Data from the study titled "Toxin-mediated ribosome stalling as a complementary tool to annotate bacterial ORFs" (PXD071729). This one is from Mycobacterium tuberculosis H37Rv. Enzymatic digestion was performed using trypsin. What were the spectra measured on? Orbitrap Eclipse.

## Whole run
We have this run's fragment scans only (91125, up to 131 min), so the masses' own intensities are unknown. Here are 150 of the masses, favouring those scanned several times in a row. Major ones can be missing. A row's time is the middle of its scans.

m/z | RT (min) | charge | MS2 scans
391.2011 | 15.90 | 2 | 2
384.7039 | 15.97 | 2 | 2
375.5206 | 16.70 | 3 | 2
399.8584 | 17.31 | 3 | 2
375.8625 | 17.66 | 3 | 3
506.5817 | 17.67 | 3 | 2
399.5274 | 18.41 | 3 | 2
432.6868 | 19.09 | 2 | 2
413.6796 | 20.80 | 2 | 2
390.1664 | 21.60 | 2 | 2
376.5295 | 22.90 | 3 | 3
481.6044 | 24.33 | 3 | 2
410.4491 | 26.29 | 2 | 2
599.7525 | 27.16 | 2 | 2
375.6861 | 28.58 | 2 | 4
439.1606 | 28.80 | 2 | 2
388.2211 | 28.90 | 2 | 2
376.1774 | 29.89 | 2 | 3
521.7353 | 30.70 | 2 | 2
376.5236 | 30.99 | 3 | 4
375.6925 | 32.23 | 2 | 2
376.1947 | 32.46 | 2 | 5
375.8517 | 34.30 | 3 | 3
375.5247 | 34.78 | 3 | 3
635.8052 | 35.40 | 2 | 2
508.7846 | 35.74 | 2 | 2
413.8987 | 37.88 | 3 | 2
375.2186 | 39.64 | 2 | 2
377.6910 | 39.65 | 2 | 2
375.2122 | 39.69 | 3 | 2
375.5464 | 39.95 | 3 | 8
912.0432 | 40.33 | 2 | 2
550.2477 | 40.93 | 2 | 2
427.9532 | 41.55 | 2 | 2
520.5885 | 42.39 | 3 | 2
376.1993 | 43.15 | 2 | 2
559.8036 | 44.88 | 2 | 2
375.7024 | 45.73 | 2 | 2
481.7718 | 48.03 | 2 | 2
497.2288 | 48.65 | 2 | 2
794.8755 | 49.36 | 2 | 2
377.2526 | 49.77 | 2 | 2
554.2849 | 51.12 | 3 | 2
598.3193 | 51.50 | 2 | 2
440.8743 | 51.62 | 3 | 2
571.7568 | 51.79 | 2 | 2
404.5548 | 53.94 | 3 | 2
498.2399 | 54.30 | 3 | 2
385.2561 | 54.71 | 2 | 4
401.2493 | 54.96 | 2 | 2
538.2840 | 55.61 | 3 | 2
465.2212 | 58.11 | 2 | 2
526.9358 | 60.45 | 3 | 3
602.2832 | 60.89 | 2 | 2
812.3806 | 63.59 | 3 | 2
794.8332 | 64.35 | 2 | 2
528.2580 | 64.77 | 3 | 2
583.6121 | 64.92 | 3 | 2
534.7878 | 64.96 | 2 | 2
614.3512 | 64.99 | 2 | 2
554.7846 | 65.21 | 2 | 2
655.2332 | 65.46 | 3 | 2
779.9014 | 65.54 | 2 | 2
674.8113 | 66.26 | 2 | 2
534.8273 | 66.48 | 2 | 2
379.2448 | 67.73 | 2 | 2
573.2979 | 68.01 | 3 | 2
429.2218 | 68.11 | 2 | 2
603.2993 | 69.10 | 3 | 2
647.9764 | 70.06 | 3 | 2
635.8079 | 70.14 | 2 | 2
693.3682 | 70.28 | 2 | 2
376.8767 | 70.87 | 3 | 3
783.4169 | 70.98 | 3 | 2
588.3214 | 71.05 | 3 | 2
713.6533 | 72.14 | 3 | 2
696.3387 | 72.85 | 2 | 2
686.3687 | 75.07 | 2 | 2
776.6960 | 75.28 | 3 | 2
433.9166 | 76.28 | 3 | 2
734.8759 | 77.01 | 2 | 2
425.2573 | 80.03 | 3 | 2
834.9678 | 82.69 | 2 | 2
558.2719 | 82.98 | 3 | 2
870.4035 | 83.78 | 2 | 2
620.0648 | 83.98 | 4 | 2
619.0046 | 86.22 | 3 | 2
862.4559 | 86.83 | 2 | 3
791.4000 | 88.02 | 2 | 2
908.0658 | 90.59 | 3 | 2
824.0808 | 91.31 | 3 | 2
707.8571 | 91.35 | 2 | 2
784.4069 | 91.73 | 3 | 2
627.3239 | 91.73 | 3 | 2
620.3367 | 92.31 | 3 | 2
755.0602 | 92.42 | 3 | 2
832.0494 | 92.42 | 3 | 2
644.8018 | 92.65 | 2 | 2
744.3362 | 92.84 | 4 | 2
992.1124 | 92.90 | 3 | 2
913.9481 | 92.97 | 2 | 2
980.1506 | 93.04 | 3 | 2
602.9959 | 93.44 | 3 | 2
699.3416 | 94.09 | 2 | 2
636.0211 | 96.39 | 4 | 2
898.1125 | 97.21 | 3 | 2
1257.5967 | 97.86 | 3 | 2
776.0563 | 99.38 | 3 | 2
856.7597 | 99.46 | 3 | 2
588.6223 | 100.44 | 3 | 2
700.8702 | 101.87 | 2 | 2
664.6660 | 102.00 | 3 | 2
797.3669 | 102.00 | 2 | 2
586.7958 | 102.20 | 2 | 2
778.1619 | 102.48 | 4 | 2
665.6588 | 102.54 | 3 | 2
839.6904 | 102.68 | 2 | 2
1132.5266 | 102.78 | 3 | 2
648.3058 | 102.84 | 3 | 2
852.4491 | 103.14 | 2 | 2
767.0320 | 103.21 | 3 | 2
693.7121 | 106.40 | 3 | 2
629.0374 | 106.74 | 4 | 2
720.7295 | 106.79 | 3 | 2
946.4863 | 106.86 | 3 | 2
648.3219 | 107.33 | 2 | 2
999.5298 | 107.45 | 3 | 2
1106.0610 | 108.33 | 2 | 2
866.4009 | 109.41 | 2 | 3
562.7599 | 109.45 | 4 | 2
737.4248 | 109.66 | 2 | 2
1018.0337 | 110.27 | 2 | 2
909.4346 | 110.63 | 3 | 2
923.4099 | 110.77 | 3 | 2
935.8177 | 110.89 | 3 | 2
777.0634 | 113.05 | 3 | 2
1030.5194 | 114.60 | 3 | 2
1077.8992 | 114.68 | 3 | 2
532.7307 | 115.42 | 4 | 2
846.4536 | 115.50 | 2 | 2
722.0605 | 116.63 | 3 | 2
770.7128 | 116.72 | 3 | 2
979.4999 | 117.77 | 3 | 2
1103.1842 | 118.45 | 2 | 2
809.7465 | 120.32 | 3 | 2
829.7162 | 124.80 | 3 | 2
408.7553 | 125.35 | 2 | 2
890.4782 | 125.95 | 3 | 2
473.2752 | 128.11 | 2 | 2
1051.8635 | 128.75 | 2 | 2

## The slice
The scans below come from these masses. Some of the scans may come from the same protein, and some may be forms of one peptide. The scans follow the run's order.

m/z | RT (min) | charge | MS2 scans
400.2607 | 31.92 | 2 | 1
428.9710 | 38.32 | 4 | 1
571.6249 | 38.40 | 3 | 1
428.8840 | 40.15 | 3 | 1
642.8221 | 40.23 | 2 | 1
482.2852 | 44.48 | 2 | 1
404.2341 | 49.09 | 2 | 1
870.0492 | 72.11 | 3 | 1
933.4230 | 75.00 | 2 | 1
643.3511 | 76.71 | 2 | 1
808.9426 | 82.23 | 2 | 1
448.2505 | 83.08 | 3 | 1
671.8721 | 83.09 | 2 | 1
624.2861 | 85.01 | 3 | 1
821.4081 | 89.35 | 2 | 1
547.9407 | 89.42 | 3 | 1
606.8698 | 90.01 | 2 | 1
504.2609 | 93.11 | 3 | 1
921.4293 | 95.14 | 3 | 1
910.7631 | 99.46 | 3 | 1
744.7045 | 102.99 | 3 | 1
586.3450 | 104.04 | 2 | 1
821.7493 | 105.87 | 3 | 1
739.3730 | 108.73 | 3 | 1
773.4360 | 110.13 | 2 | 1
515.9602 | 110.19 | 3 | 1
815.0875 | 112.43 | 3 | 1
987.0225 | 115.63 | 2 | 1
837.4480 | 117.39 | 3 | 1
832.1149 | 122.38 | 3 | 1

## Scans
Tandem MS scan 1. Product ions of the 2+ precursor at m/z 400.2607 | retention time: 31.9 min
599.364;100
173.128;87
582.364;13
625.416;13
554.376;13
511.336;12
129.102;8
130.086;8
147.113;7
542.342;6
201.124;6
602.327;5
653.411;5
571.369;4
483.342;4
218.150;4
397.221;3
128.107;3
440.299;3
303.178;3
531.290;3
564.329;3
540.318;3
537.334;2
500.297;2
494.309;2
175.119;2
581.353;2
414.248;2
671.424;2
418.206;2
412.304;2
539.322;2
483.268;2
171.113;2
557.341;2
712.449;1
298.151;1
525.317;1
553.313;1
Proposed peptide: RIGLAAAK
How sure: 90%
Could also be: ARVLAAAK (10%)
Different peptides fit this precursor.
Matched peaks, assuming the first: y1-H2O at 129.102; y1-NH3 at 130.086; y1 at 147.113; y2-NH3 at 201.124; y2 at 218.150; a4 at 412.304; b4 at 440.299; a5 at 483.342; b5-NH3 at 494.309; b5 at 511.336; a7 at 625.416; b7 at 653.411
Apparently also in the isolation window: TPALDAGR [z=2] - y1 at 175.119; y3 at 303.178; y4 at 418.206; y5 at 531.290; y6 at 602.327

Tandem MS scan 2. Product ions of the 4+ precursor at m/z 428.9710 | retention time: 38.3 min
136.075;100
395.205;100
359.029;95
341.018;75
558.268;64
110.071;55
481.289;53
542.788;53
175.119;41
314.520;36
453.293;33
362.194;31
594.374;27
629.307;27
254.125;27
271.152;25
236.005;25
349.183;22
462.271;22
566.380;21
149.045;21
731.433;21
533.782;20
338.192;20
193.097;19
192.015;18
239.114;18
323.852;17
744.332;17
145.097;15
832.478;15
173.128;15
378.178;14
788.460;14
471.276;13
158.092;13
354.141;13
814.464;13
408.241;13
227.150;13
Proposed peptide: NRPILHTHDAYGYR
How sure: 99%
Matched peaks: imm(H) at 110.071; imm(Y) at 136.075; y1-NH3 at 158.092; y1 at 175.119; int HT at 239.114; b2-NH3 at 254.125; b2 at 271.152; b8^3 at 323.852; int THD at 354.141; b9^3 at 362.194; y3-NH3 at 378.178; y3 at 395.205; a4 at 453.293; b4 at 481.289; b9-H2O^2 at 533.782; b9^2 at 542.788; y4 at 558.268; a5 at 566.380; b5 at 594.374; y5 at 629.307; b6 at 731.433; y6 at 744.332; b7-H2O at 814.464; b7 at 832.478

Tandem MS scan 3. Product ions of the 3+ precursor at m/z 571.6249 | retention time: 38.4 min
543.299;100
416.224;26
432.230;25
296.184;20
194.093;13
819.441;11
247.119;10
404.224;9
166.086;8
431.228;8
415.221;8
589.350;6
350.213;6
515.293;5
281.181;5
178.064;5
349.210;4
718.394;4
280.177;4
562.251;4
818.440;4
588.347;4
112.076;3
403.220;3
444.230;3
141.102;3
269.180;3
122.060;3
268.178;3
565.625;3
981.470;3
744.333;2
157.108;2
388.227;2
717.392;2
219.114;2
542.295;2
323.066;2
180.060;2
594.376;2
Proposed peptide: NRPILHTHDAYGYR
How sure: 60%
Could also be: anything else (40%)
Matched peaks: y1-H2O at 157.108; prec-H2O^3 at 565.625; b5 at 594.376; y6 at 744.333

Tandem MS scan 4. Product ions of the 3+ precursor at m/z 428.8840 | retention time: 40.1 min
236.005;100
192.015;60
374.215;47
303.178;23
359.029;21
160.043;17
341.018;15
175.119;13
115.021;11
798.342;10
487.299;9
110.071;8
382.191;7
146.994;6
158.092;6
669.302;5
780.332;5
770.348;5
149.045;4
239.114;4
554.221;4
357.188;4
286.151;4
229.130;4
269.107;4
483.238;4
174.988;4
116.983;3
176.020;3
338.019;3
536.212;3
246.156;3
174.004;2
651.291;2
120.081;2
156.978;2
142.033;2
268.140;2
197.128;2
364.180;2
Proposed peptide: LMHTEGEIAGAR
How sure: 99%
Matched peaks: imm(H) at 110.071; y1-NH3 at 158.092; y1 at 175.119; y2-NH3 at 229.130; y2 at 246.156; y3-NH3 at 286.151; y3 at 303.178; y4-NH3 at 357.188; b3-H2O at 364.180; y4 at 374.215; b3 at 382.191; b4 at 483.238; y5 at 487.299; b6-H2O at 651.291; b6 at 669.302; a7 at 770.348; b7-H2O at 780.332; b7 at 798.342

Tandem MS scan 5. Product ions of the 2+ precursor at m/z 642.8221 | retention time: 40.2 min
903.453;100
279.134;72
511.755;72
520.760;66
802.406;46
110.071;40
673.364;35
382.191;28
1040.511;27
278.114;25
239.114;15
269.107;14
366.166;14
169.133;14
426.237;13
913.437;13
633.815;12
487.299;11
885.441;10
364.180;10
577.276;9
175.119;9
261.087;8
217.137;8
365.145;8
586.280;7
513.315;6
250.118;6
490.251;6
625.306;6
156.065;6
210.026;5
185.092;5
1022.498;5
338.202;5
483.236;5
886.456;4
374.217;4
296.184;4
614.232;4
The same neutral mass as scan 4, in a different charge state and at about the same time. Recurring here: scan 4's b3, b4, y1, y4 and y5.
Proposed peptide: LMHTEGEIAGAR
How sure: 99%
Matched peaks: imm(H) at 110.071; y1 at 175.119; a2 at 217.137; int HT at 239.114; int MH at 269.107; b3-H2O at 364.180; y4 at 374.217; b3 at 382.191; b4 at 483.236; y5 at 487.299; y10-H2O^2 at 511.755; y10^2 at 520.760; y11-H2O^2 at 577.276; y11^2 at 586.280; prec-H2O^2 at 633.815; y7 at 673.364; y8 at 802.406; y9-H2O at 885.441; y9 at 903.453; y10-H2O at 1022.498; y10 at 1040.511

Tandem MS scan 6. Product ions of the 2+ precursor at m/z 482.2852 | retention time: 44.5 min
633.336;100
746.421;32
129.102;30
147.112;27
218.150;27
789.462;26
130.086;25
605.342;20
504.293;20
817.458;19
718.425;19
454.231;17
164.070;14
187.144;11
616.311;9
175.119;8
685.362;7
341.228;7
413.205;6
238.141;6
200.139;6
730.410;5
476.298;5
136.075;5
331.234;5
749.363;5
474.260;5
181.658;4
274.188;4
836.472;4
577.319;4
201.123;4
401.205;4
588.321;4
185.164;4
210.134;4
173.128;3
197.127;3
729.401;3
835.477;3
Proposed peptide: RLAYEIAK
How sure: 99%
Matched peaks: y1-H2O at 129.102; y1-NH3 at 130.086; imm(Y) at 136.075; y1 at 147.112; y2-H2O at 200.139; y2-NH3 at 201.123; y2 at 218.150; y3 at 331.234; b3 at 341.228; a4 at 476.298; b4 at 504.293; a5 at 605.342; b5-NH3 at 616.311; b5 at 633.336; a6 at 718.425; b6-NH3 at 729.401; b6 at 746.421; a7 at 789.462; b7 at 817.458

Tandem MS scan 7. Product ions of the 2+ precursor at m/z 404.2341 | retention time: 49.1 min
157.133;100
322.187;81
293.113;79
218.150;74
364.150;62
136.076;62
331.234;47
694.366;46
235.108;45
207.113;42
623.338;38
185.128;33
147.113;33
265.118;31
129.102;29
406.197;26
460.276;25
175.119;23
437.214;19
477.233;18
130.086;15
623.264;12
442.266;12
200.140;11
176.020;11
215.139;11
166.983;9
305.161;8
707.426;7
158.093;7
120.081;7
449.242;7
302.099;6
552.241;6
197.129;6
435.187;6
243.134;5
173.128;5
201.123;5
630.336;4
Compared with scan 6, this peptide measures about 156.10 Da lighter. The peaks in common include scan 6's y1, y2 and y3. Moved by the same mass: that scan's b3 to 185.128 (b2 here), b5 to 477.233 (b4 here).
Proposed peptide: LAYEIAK
How sure: 99%
Matched peaks: y1-H2O at 129.102; y1-NH3 at 130.086; imm(Y) at 136.076; y1 at 147.113; a2 at 157.133; b2 at 185.128; y2-H2O at 200.140; y2-NH3 at 201.123; int AY-CO at 207.113; int EI-CO at 215.139; y2 at 218.150; int AY at 235.108; int EI at 243.134; int YE-CO at 265.118; int YE at 293.113; y3 at 331.234; int AYE at 364.150; int YEI at 406.197; y4-H2O at 442.266; a4 at 449.242; y4 at 460.276; b4 at 477.233; y5 at 623.338

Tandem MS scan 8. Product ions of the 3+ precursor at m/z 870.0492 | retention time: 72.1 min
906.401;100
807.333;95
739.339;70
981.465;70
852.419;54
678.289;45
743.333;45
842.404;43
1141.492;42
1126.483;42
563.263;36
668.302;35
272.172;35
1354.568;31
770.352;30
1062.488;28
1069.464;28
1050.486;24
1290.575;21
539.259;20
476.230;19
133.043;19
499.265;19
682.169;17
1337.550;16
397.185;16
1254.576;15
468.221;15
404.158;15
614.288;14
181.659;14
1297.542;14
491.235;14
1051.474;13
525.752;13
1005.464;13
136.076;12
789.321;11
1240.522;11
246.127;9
Proposed peptide: STAHAAEALEC[Carbamidomethyl]LGGNGYVEDSGM[Oxidation]PR
How sure: 99%
Matched peaks: imm(C(cam)) at 133.043; imm(Y) at 136.076; y2 at 272.172; b4 at 397.185; b5 at 468.221; y4 at 476.230; b10^2 at 491.235; y5-CH4SO at 499.265; b6 at 539.259; y5 at 563.263; y6-CH4SO at 614.288; b7 at 668.302; y6 at 678.289; b8 at 739.339; y7-CH4SO at 743.333; b16^2 at 770.352; y7-H2O at 789.321; y7 at 807.333; y8-CH4SO at 842.404; b9 at 852.419; y8 at 906.401; b10 at 981.465; y9-CH4SO at 1005.464; y10-CH4SO at 1062.488; y9 at 1069.464; y10 at 1126.483; b11 at 1141.492; y11 at 1240.522; b12 at 1254.576; y13-CH4SO at 1290.575; y12 at 1297.542; y13-NH3 at 1337.550; y13 at 1354.568

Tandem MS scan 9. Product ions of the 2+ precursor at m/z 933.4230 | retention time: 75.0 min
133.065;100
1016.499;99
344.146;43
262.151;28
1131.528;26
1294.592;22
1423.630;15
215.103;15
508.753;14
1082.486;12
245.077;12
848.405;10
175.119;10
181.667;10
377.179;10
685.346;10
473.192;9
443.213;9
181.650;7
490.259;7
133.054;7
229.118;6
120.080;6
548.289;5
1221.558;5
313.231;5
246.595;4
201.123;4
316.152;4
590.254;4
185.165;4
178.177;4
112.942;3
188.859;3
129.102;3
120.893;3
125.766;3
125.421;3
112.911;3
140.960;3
Proposed peptide: VDEVEYDPAYHELMR
How sure: 99%
Matched peaks: y1 at 175.119; int EV-CO at 201.123; b2 at 215.103; int EV at 229.118; int DE at 245.077; a3 at 316.152; b3 at 344.146; b4 at 443.213; int DEVE at 473.192; y8^2 at 508.753; y4 at 548.289; y5 at 685.346; y6 at 848.405; y8 at 1016.499; y9 at 1131.528; y10 at 1294.592; y11 at 1423.630

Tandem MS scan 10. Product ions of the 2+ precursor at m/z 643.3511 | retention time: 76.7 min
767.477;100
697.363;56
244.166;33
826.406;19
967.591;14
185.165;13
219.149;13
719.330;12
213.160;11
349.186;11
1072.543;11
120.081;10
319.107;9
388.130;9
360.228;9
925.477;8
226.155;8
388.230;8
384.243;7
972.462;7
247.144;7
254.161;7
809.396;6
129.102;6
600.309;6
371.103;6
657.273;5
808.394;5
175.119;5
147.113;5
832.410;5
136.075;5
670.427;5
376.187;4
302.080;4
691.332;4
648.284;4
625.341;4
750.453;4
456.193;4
Proposed peptide: NGM[Oxidation]SIPPALTLR
How sure: 90%
Matched peaks: y1 at 175.119; b3-NH3 at 302.080; b3 at 319.107; y7^2 at 384.243; b4-H2O at 388.130; y6 at 670.427; y7-NH3 at 750.453; y7 at 767.477; y9 at 967.591
Apparently also in the isolation window: LVFVEPPDAAAR [z=2] - b2 at 213.160; b3 at 360.228; y4 at 388.230; y6 at 600.309; y7 at 697.363; y8 at 826.406; y9 at 925.477; y10 at 1072.543

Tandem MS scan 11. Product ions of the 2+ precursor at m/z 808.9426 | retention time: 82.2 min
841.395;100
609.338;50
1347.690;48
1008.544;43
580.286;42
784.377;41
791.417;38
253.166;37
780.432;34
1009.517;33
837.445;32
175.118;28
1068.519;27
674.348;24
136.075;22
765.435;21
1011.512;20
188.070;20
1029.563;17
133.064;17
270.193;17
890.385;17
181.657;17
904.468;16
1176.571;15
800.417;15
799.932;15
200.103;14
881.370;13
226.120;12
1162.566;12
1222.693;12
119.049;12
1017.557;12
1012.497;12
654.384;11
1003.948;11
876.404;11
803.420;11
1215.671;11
Proposed peptide: LRPQLGDLDTIGYR
How sure: 90%
Matched peaks: imm(Y) at 136.075; y1 at 175.118; b2-NH3 at 253.166; b2 at 270.193; y5 at 609.338; y12^2 at 674.348; b7 at 780.432; prec-H2O^2 at 799.932; prec-NH3^2 at 800.417; y7 at 837.445; b9 at 1008.544; b11 at 1222.693; y12 at 1347.690

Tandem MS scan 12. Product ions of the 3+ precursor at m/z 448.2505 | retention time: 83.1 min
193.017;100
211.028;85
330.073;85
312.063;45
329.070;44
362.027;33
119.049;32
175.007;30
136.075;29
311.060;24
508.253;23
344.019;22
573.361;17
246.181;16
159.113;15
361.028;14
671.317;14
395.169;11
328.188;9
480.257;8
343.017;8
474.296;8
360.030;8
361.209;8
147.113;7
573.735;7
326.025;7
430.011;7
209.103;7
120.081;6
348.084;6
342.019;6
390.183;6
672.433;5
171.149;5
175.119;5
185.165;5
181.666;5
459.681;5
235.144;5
Proposed peptide: HAEGIYVVIDVK
How sure: 99%
Matched peaks: imm(Y) at 136.075; y1 at 147.113; b2 at 209.103; y2 at 246.181; y3 at 361.209; b4 at 395.169; y4 at 474.296; a5 at 480.257; b5 at 508.253; y5 at 573.361; b6 at 671.317; y6 at 672.433

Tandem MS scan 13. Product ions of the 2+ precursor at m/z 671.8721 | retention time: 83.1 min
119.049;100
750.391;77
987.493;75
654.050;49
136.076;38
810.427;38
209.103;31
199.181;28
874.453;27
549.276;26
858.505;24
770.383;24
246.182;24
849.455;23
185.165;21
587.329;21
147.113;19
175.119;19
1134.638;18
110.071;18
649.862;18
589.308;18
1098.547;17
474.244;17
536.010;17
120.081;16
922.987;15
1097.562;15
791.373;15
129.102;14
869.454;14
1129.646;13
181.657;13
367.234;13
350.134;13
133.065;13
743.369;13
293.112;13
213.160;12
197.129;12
The same neutral mass as scan 12, at another charge and at about the same time. The peaks in common include that scan's b2, y1 and y2.
Proposed peptide: HAEGIYVVIDVK
How sure: 90%
Matched peaks: imm(H) at 110.071; y1-H2O at 129.102; imm(Y) at 136.076; y1 at 147.113; b2 at 209.103; y2 at 246.182; b7 at 770.383; b8 at 869.454; b10 at 1097.562; y10 at 1134.638

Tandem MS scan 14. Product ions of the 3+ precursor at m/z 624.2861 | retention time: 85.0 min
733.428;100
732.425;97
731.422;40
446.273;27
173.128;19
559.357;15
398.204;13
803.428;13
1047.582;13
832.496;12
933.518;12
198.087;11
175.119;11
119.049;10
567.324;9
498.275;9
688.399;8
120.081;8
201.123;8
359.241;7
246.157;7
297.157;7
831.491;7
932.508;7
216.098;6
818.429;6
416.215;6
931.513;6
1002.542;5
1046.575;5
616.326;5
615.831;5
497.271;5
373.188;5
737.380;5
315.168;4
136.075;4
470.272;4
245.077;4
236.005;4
Proposed peptide: AAFDYADGGAEDELSIAR
How sure: 90%
Matched peaks: imm(F) at 120.081; imm(Y) at 136.075; y1 at 175.119; y2 at 246.157; y3 at 359.241; y4 at 446.273; y5 at 559.357; y6 at 688.399; y7 at 803.428

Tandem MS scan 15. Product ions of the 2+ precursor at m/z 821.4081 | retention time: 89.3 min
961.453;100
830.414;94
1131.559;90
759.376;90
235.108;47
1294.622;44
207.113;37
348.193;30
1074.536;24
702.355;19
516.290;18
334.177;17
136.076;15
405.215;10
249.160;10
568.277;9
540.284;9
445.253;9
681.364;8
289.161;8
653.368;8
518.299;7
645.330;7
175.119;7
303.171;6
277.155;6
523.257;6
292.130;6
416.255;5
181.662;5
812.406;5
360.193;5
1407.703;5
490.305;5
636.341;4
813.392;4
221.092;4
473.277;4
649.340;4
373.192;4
Proposed peptide: AYLYGLMAGGEAGVNR
How sure: 99%
Matched peaks: imm(Y) at 136.076; y1 at 175.119; a2 at 207.113; int YG at 221.092; b2 at 235.108; int YL-CO at 249.160; int YL at 277.155; y2 at 289.161; int LYG at 334.177; b3 at 348.193; int GLMA at 373.192; y4 at 445.253; y5 at 516.290; a5 at 540.284; b5 at 568.277; y6 at 645.330; a6 at 653.368; b6 at 681.364; y7 at 702.355; y8 at 759.376; b7 at 812.406; y9-NH3 at 813.392; y9 at 830.414; y10 at 961.453; y11 at 1074.536; y12 at 1131.559; y13 at 1294.622; y14 at 1407.703

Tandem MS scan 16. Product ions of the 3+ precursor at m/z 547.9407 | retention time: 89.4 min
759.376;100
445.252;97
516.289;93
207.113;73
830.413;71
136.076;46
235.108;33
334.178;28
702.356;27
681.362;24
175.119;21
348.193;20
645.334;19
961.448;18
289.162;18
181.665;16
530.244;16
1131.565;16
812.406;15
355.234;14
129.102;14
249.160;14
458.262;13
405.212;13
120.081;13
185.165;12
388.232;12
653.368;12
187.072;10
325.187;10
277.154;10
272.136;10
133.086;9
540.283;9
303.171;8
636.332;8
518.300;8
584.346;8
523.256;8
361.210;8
Same neutral mass as scan 15, in a different charge state and at about the same time. The peaks in common include that scan's y4, y5, y6, y7, y8, y9, y10 and y12.
Proposed peptide: AYLYGLMAGGEAGVNR
How sure: 99%
Matched peaks: imm(Y) at 136.076; y1 at 175.119; int GE at 187.072; a2 at 207.113; b2 at 235.108; int YL-CO at 249.160; y2-NH3 at 272.136; int YL at 277.154; y2 at 289.162; int LYG at 334.178; b3 at 348.193; y3 at 388.232; y4 at 445.252; y5 at 516.289; y6 at 645.334; a6 at 653.368; b6 at 681.362; y7 at 702.356; y8 at 759.376; b7 at 812.406; y9 at 830.413; y10 at 961.448; y12 at 1131.565

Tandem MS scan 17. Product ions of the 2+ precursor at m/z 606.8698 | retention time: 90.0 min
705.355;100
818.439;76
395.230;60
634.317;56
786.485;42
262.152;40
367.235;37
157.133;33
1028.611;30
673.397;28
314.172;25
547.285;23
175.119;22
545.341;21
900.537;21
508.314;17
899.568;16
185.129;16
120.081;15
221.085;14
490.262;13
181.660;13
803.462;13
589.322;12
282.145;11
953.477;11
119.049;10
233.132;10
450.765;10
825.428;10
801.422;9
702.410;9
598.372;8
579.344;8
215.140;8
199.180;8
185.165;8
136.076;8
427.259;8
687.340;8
Proposed peptide: AIEILQTGVIR
How sure: 99%
Matched peaks: a2 at 157.133; y1 at 175.119; b2 at 185.129; b3 at 314.172; b4 at 427.259; y5 at 545.341; y6 at 673.397; y7 at 786.485; y8 at 899.568; y9 at 1028.611

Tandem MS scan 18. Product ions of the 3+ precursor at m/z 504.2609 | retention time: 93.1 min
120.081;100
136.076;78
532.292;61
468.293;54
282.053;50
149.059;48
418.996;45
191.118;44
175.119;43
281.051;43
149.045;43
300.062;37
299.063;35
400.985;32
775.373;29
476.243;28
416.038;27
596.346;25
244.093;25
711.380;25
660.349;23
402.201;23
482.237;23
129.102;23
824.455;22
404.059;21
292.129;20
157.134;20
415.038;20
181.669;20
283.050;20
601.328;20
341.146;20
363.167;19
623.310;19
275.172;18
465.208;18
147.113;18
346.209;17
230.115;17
Proposed peptide: AFGAYLIDQPLM[Oxidation]R
How sure: 90%
Matched peaks: imm(F) at 120.081; imm(Y) at 136.076; y1 at 175.119; a2 at 191.118; int GAY at 292.129; int DQP at 341.146; y4-CH4SO at 468.293; y4 at 532.292; y5-CH4SO at 596.346; b6 at 623.310; y5 at 660.349; y6-CH4SO at 711.380; y6 at 775.373; y7-CH4SO at 824.455

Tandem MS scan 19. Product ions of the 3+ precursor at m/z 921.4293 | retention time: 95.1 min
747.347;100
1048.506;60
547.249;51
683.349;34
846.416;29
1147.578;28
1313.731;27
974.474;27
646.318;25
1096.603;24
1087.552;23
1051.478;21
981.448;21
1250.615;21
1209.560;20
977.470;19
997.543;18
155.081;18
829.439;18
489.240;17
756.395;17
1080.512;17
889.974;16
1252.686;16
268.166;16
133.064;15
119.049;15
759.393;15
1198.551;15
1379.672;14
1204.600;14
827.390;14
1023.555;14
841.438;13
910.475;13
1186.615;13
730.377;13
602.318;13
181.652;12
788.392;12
Proposed peptide: LGNHANASSEVEYDGAVAW[Dioxidation]LVGEEGR
How sure: 40%
Could also be: anything else (60%)
Matched peaks: y8^2 at 489.240; y5 at 547.249; y6 at 646.318; b8-H2O at 747.347; y8 at 977.470; b10 at 981.448; y9 at 1048.506; b11 at 1080.512; y10 at 1147.578; b12 at 1209.560

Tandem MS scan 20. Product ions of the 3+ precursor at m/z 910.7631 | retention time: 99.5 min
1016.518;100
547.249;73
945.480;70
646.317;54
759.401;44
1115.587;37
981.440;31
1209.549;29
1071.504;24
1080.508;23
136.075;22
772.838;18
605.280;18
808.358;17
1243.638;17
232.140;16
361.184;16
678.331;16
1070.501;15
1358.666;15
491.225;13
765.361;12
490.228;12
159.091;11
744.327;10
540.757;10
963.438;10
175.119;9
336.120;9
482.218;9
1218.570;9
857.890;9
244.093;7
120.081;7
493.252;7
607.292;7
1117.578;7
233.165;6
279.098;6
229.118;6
Proposed peptide: LGNHANASSEVEYDGAVAWLVGEEGR
How sure: 99%
Matched peaks: imm(Y) at 136.075; imm(W) at 159.091; y1 at 175.119; int EV at 229.118; y2 at 232.140; int DGA at 244.093; int YD at 279.098; int YDG at 336.120; y3 at 361.184; b10-H2O^2 at 482.218; y4 at 490.228; b10^2 at 491.225; b5 at 493.252; b11^2 at 540.757; y5 at 547.249; b12^2 at 605.280; b6 at 607.292; y6 at 646.317; b7 at 678.331; b14^2 at 744.327; y7 at 759.401; b8 at 765.361; b15^2 at 772.838; b16^2 at 808.358; b17^2 at 857.890; y8 at 945.480; b10-H2O at 963.438; b10 at 981.440; y9 at 1016.518; b11 at 1080.508; y10 at 1115.587; b12 at 1209.549; y12 at 1243.638; y13 at 1358.666

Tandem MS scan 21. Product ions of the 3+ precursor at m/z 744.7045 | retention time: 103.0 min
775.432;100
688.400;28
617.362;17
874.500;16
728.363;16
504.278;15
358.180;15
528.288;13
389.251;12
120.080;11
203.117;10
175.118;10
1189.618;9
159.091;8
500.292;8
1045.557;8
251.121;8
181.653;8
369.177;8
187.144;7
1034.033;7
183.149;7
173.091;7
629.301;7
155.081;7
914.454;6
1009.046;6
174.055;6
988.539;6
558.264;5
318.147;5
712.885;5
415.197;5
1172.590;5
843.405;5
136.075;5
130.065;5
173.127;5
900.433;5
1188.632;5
Proposed peptide: EAPLM[Oxidation]GIWEGSGNVSALDTLR
How sure: 99%
Matched peaks: imm(W) at 159.091; a2 at 173.091; y1 at 175.118; int LM[Oxidation]G at 318.147; int PLM[Oxidation] at 358.180; y3 at 389.251; y4 at 504.278; int PLM[Oxidation]GI at 528.288; b5 at 558.264; y5 at 617.362; y6 at 688.400; b7 at 728.363; y7 at 775.432; y8 at 874.500; y9 at 988.539; y10 at 1045.557; y12-NH3 at 1172.590; y12 at 1189.618

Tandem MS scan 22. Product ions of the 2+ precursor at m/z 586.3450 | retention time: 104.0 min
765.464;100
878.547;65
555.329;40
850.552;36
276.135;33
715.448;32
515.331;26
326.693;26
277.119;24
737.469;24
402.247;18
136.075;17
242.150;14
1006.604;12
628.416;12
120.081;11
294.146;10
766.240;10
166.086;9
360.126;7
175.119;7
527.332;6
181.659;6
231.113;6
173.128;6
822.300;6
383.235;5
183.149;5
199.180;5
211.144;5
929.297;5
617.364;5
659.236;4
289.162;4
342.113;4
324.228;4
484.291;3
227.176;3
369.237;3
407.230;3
Proposed peptide: VRDLAPLLQF
How sure: 99%
Matched peaks: imm(F) at 120.081; y1 at 166.086; int PL-CO at 183.149; int LL-CO at 199.180; int PL at 211.144; int LL at 227.176; int LQ at 242.150; y2-H2O at 276.135; y2-NH3 at 277.119; y2 at 294.146; int PLL at 324.228; b6^2 at 326.693; b7^2 at 383.235; y3 at 407.230; b4 at 484.291; a5 at 527.332; b5 at 555.329; y5 at 617.364; a7 at 737.469; b7 at 765.464; a8 at 850.552; b8 at 878.547; b9 at 1006.604

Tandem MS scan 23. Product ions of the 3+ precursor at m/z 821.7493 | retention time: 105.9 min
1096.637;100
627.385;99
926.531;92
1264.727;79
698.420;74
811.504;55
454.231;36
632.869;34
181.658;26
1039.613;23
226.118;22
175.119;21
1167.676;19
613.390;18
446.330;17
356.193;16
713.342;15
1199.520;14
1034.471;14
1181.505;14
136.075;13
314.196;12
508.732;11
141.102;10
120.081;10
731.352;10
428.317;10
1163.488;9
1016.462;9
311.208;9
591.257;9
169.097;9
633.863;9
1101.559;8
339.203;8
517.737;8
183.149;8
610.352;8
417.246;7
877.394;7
Proposed peptide: LGGQW[Trp->Kynurenin]GGAYGTM[Oxidation]PAGLDLAPILER
How sure: 85%
Could also be: anything else (15%)
Matched peaks: imm(Y) at 136.075; int PA-CO at 141.102; int PA at 169.097; y1 at 175.119; int PAG at 226.118; y5^2 at 314.196; int PAGL at 339.203; b4 at 356.193; y3 at 417.246; int PAGLD at 454.231; y5-NH3 at 610.352; y5 at 627.385; y12^2 at 632.869; y6 at 698.420; b8-H2O at 713.342; b8 at 731.352; y7 at 811.504; y8 at 926.531; b11-H2O at 1034.471; y9 at 1039.613; y10 at 1096.637; y11 at 1167.676; b12-H2O at 1181.505; b12 at 1199.520; y12 at 1264.727

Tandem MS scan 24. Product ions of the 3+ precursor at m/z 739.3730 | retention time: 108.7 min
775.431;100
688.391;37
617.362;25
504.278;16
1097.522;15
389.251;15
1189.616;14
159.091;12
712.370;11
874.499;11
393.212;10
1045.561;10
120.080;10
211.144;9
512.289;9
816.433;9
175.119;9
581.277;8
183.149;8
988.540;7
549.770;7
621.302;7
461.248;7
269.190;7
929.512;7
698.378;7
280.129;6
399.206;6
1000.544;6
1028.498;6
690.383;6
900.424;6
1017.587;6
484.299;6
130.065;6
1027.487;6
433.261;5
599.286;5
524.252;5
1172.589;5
Against scan 21, this peptide measures about 15.99 Da lighter. Recurring here: scan 21's y3, y4, y5, y7, y8, y9, y10 and y12. Moved by the same mass: that scan's b7 to 712.370.
Proposed peptide: EAPLMGIWEGSGNVSALDTLR
How sure: 99%
Matched peaks: imm(W) at 159.091; y1 at 175.119; int PL-CO at 183.149; int PL at 211.144; b3-H2O at 280.129; y3 at 389.251; b4-H2O at 393.212; int PLMG at 399.206; y4 at 504.278; int PLMGI at 512.289; b5-H2O at 524.252; b6-H2O at 581.277; b6 at 599.286; y5 at 617.362; b7 at 712.370; y7 at 775.431; y8 at 874.499; y9 at 988.540; b9 at 1027.487; b9 13C at 1028.498; y10 at 1045.561; y12-NH3 at 1172.589; y12 at 1189.616
Apparently also in the isolation window: TADVRPGDDVAIVGLGGVGMAALQGAVSAGAR [z=4] - y5 at 461.248; y9 at 816.433; y10 at 929.512; b11 at 1097.522

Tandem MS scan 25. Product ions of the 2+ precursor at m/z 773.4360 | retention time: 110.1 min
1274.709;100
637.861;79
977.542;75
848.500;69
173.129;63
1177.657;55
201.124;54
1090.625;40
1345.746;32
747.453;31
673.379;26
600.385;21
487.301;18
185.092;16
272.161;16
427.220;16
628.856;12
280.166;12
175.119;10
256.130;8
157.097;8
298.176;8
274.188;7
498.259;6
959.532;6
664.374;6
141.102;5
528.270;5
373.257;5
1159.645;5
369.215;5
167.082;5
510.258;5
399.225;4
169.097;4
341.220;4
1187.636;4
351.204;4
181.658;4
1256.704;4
Proposed peptide: TVAPSLETFLNVVR
How sure: 99%
Matched peaks: int AP-CO at 141.102; int PS-CO at 157.097; int PS-H2O at 167.082; int AP at 169.097; a2 at 173.129; y1 at 175.119; int PS at 185.092; b2 at 201.124; int APS at 256.130; b3 at 272.161; y2 at 274.188; int PSL-H2O at 280.166; int PSL at 298.176; a4 at 341.220; b4-H2O at 351.204; b4 at 369.215; y3 at 373.257; int PSLE at 427.220; y4 at 487.301; int PSLET at 528.270; y5 at 600.385; y11-H2O^2 at 628.856; y11^2 at 637.861; y12-H2O^2 at 664.374; y12^2 at 673.379; y6 at 747.453; y7 at 848.500; y8-H2O at 959.532; y8 at 977.542; y9 at 1090.625; y10-H2O at 1159.645; y10 at 1177.657; y11-H2O at 1256.704; y11 at 1274.709; y12 at 1345.746

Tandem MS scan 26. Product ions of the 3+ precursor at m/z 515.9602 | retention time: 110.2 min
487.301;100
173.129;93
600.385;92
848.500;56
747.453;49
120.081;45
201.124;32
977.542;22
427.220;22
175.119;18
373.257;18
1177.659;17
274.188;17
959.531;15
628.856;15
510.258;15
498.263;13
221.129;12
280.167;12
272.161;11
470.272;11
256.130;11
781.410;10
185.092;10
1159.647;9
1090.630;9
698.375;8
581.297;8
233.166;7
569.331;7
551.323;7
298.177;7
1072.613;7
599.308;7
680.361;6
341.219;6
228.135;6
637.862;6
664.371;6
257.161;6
Same neutral mass as scan 25, in a different charge state and at about the same time. Recurring here: that scan's y4, y5, y6, y7, y8, y9, y10 and y11^2.
Proposed peptide: TVAPSLETFLNVVR
How sure: 99%
Matched peaks: imm(F) at 120.081; a2 at 173.129; y1 at 175.119; int PS at 185.092; b2 at 201.124; int LN at 228.135; int APS at 256.130; y2-NH3 at 257.161; b3 at 272.161; y2 at 274.188; int PSL-H2O at 280.167; int PSL at 298.177; y3 at 373.257; int PSLE at 427.220; y4-NH3 at 470.272; y4 at 487.301; b6-H2O at 551.323; b6 at 569.331; y5 at 600.385; y11-H2O^2 at 628.856; y11^2 at 637.862; y12-H2O^2 at 664.371; b7-H2O at 680.361; b7 at 698.375; y6 at 747.453; b8-H2O at 781.410; y7 at 848.500; y8-H2O at 959.531; y8 at 977.542; y9-H2O at 1072.613; y9 at 1090.630; y10-H2O at 1159.647; y10 at 1177.659

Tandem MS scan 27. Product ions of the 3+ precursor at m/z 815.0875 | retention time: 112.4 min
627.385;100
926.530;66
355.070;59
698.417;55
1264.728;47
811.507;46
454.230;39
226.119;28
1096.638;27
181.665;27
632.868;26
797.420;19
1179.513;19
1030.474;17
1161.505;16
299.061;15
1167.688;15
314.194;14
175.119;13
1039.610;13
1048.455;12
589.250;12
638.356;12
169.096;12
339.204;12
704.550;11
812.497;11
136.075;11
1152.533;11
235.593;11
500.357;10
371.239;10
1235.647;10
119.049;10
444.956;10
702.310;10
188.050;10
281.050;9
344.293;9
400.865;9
Against scan 23, the neutral mass is about 19.99 Da lighter. Shared peaks include scan 23's y6, y7, y8, y9, y10, y11, y12 and y12^2. Shifted by that mass: that scan's b12 to 1179.513.
Proposed peptide: LGGQWGGAYGTMPAGLDLAPILER
How sure: 90%
Matched peaks: imm(Y) at 136.075; int PA at 169.096; y1 at 175.119; int PAG at 226.119; y5^2 at 314.194; int PAGL at 339.204; int PAGLD at 454.230; y5 at 627.385; y12^2 at 632.868; y6 at 698.417; y7 at 811.507; y8 at 926.530; b11-H2O at 1030.474; y9 at 1039.610; y10 at 1096.638; b12-H2O at 1161.505; y11 at 1167.688; b12 at 1179.513; y12 at 1264.728

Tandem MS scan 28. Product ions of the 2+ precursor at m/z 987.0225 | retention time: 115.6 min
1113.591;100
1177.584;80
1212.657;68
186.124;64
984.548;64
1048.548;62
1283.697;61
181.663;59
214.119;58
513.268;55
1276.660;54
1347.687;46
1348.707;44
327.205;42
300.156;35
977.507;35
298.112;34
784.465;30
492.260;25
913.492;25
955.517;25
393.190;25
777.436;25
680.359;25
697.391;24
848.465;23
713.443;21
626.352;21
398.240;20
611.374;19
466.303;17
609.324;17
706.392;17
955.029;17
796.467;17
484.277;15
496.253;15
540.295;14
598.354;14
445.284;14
Proposed peptide: NVLADLAVEAEAATIVAM[Oxidation]R
How sure: 99%
Matched peaks: a2 at 186.124; b2 at 214.119; int LAD at 300.156; b3 at 327.205; y3 at 393.190; b4 at 398.240; y4 at 492.260; b5 at 513.268; a6 at 598.354; b6-NH3 at 609.324; b6 at 626.352; b7-NH3 at 680.359; b7 at 697.391; y6 at 706.392; y7 at 777.436; y8-CH4SO at 784.465; b8 at 796.467; y8 at 848.465; prec-CH4SO^2 at 955.029; y9 at 977.507; y10-CH4SO at 984.548; y10 at 1048.548; y11-CH4SO at 1113.591; y11 at 1177.584; y12-CH4SO at 1212.657; y12 at 1276.660; y13-CH4SO at 1283.697; y13 at 1347.687

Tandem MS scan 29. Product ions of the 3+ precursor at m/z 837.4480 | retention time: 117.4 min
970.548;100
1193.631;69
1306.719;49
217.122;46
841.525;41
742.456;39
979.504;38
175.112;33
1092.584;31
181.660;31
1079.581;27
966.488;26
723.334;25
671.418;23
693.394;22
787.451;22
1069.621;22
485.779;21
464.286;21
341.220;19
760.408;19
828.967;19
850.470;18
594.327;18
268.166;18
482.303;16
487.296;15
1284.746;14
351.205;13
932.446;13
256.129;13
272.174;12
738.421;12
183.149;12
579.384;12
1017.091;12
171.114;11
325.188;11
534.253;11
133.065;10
Proposed peptide: HTEILVDTGIM[Oxidation]SGADIVAAIALGAR
How sure: 90%
Matched peaks: y5 at 487.296; b5 at 594.327; y7 at 671.418; b6 at 693.394; y8 at 742.456; y9 at 841.525; b9 at 966.488; y11 at 1069.621; b10 at 1079.581; y14 at 1284.746
Apparently also in the isolation window: TPGLLTIEDLAGYLAK [z=2] - b3 at 256.129; y8 at 850.470; y9 at 979.504; y12 at 1306.719

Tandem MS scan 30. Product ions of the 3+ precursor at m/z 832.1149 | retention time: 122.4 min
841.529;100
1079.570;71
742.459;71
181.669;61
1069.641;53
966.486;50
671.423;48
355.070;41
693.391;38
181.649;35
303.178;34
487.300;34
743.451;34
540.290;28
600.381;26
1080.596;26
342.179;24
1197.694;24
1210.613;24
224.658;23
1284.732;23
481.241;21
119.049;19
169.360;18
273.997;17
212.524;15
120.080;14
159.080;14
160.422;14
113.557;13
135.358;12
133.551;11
Relative to scan 29, this peptide measures about 16.00 Da lighter. The peaks in common include that scan's b9, b10, y5, y7, y8, y9, y11 and y14.
Proposed peptide: HTEILVDTGIMSGADIVAAIALGAR
How sure: 99%
Matched peaks: y3 at 303.178; b4 at 481.241; y5 at 487.300; b10^2 at 540.290; y6 at 600.381; y7 at 671.423; b6 at 693.391; y8 at 742.459; y9 at 841.529; b9 at 966.486; y11 at 1069.641; b10 at 1079.570; y13 at 1197.694; b11 at 1210.613; y14 at 1284.732

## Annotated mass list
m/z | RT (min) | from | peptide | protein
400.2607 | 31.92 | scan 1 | RIGLAAAK | fadE8
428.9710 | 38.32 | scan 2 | NRPILHTHDAYGYR | fadE8
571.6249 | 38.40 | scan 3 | NRPILHTHDAYGYR (uncertain) | fadE8, if the peptide is right
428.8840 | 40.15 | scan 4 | LMHTEGEIAGAR | lldD
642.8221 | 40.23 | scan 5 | LMHTEGEIAGAR | lldD
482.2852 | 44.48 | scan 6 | RLAYEIAK | rpsF
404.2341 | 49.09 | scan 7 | LAYEIAK | rpsF
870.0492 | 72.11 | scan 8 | STAHAAEALEC[Carbamidomethyl]LGGNGYVEDSGM[Oxidation]PR | fadE8
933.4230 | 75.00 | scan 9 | VDEVEYDPAYHELMR | fadE8
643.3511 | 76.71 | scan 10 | NGM[Oxidation]SIPPALTLR | lldD
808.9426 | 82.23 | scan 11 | LRPQLGDLDTIGYR | fadE8
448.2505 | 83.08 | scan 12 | HAEGIYVVIDVK | rpsF
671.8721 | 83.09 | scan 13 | HAEGIYVVIDVK | rpsF
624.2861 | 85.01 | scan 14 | AAFDYADGGAEDELSIAR | lldD
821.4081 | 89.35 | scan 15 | AYLYGLMAGGEAGVNR | lldD
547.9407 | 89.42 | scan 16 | AYLYGLMAGGEAGVNR | lldD
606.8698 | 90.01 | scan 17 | AIEILQTGVIR | lldD
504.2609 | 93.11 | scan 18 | AFGAYLIDQPLM[Oxidation]R | fadE8
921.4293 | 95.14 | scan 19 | LGNHANASSEVEYDGAVAW[Dioxidation]LVGEEGR (only a guess) | fadE8, if the peptide is right
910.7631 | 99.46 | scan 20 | LGNHANASSEVEYDGAVAWLVGEEGR | fadE8
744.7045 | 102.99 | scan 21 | EAPLM[Oxidation]GIWEGSGNVSALDTLR | fadE8
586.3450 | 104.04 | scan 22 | VRDLAPLLQF | lldD
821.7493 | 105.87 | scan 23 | LGGQW[Trp->Kynurenin]GGAYGTM[Oxidation]PAGLDLAPILER | fadE8
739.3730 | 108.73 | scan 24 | EAPLMGIWEGSGNVSALDTLR | fadE8
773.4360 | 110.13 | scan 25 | TVAPSLETFLNVVR | rpsF
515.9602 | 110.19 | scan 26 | TVAPSLETFLNVVR | rpsF
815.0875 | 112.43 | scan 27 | LGGQWGGAYGTMPAGLDLAPILER | fadE8
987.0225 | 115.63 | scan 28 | NVLADLAVEAEAATIVAM[Oxidation]R | fadE8
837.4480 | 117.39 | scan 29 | HTEILVDTGIM[Oxidation]SGADIVAAIALGAR | lldD
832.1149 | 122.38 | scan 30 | HTEILVDTGIMSGADIVAAIALGAR | lldD

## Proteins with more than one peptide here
- Scans 1, 2, 8, 9, 11, 18, 20, 21, 23, 24, 27 and 28: 10 peptides of Probable acyl-CoA dehydrogenase FadE8 (fadE8, I6X9J0). These scans cover residues 63-91, 256-281, 321-352, 372-379, 386-410, 414-434, 467-480 and 514-537 of its 542 residues. Scans 3 and 19 may belong here too.
- Scans 4, 5, 10, 14, 15, 16, 17, 22, 29 and 30: 7 peptides of Putative L-lactate dehydrogenase (lldD, P9WND5). These scans cover residues 10-19, 51-68, 114-125, 202-213, 326-350 and 357-383 of its 414 residues.
- Scans 6, 7, 12, 13, 25 and 26: 4 peptides of Small ribosomal subunit protein bS6 (rpsF, P9WH31). These scans cover residues 18-31 and 47-66 of its 96 residues.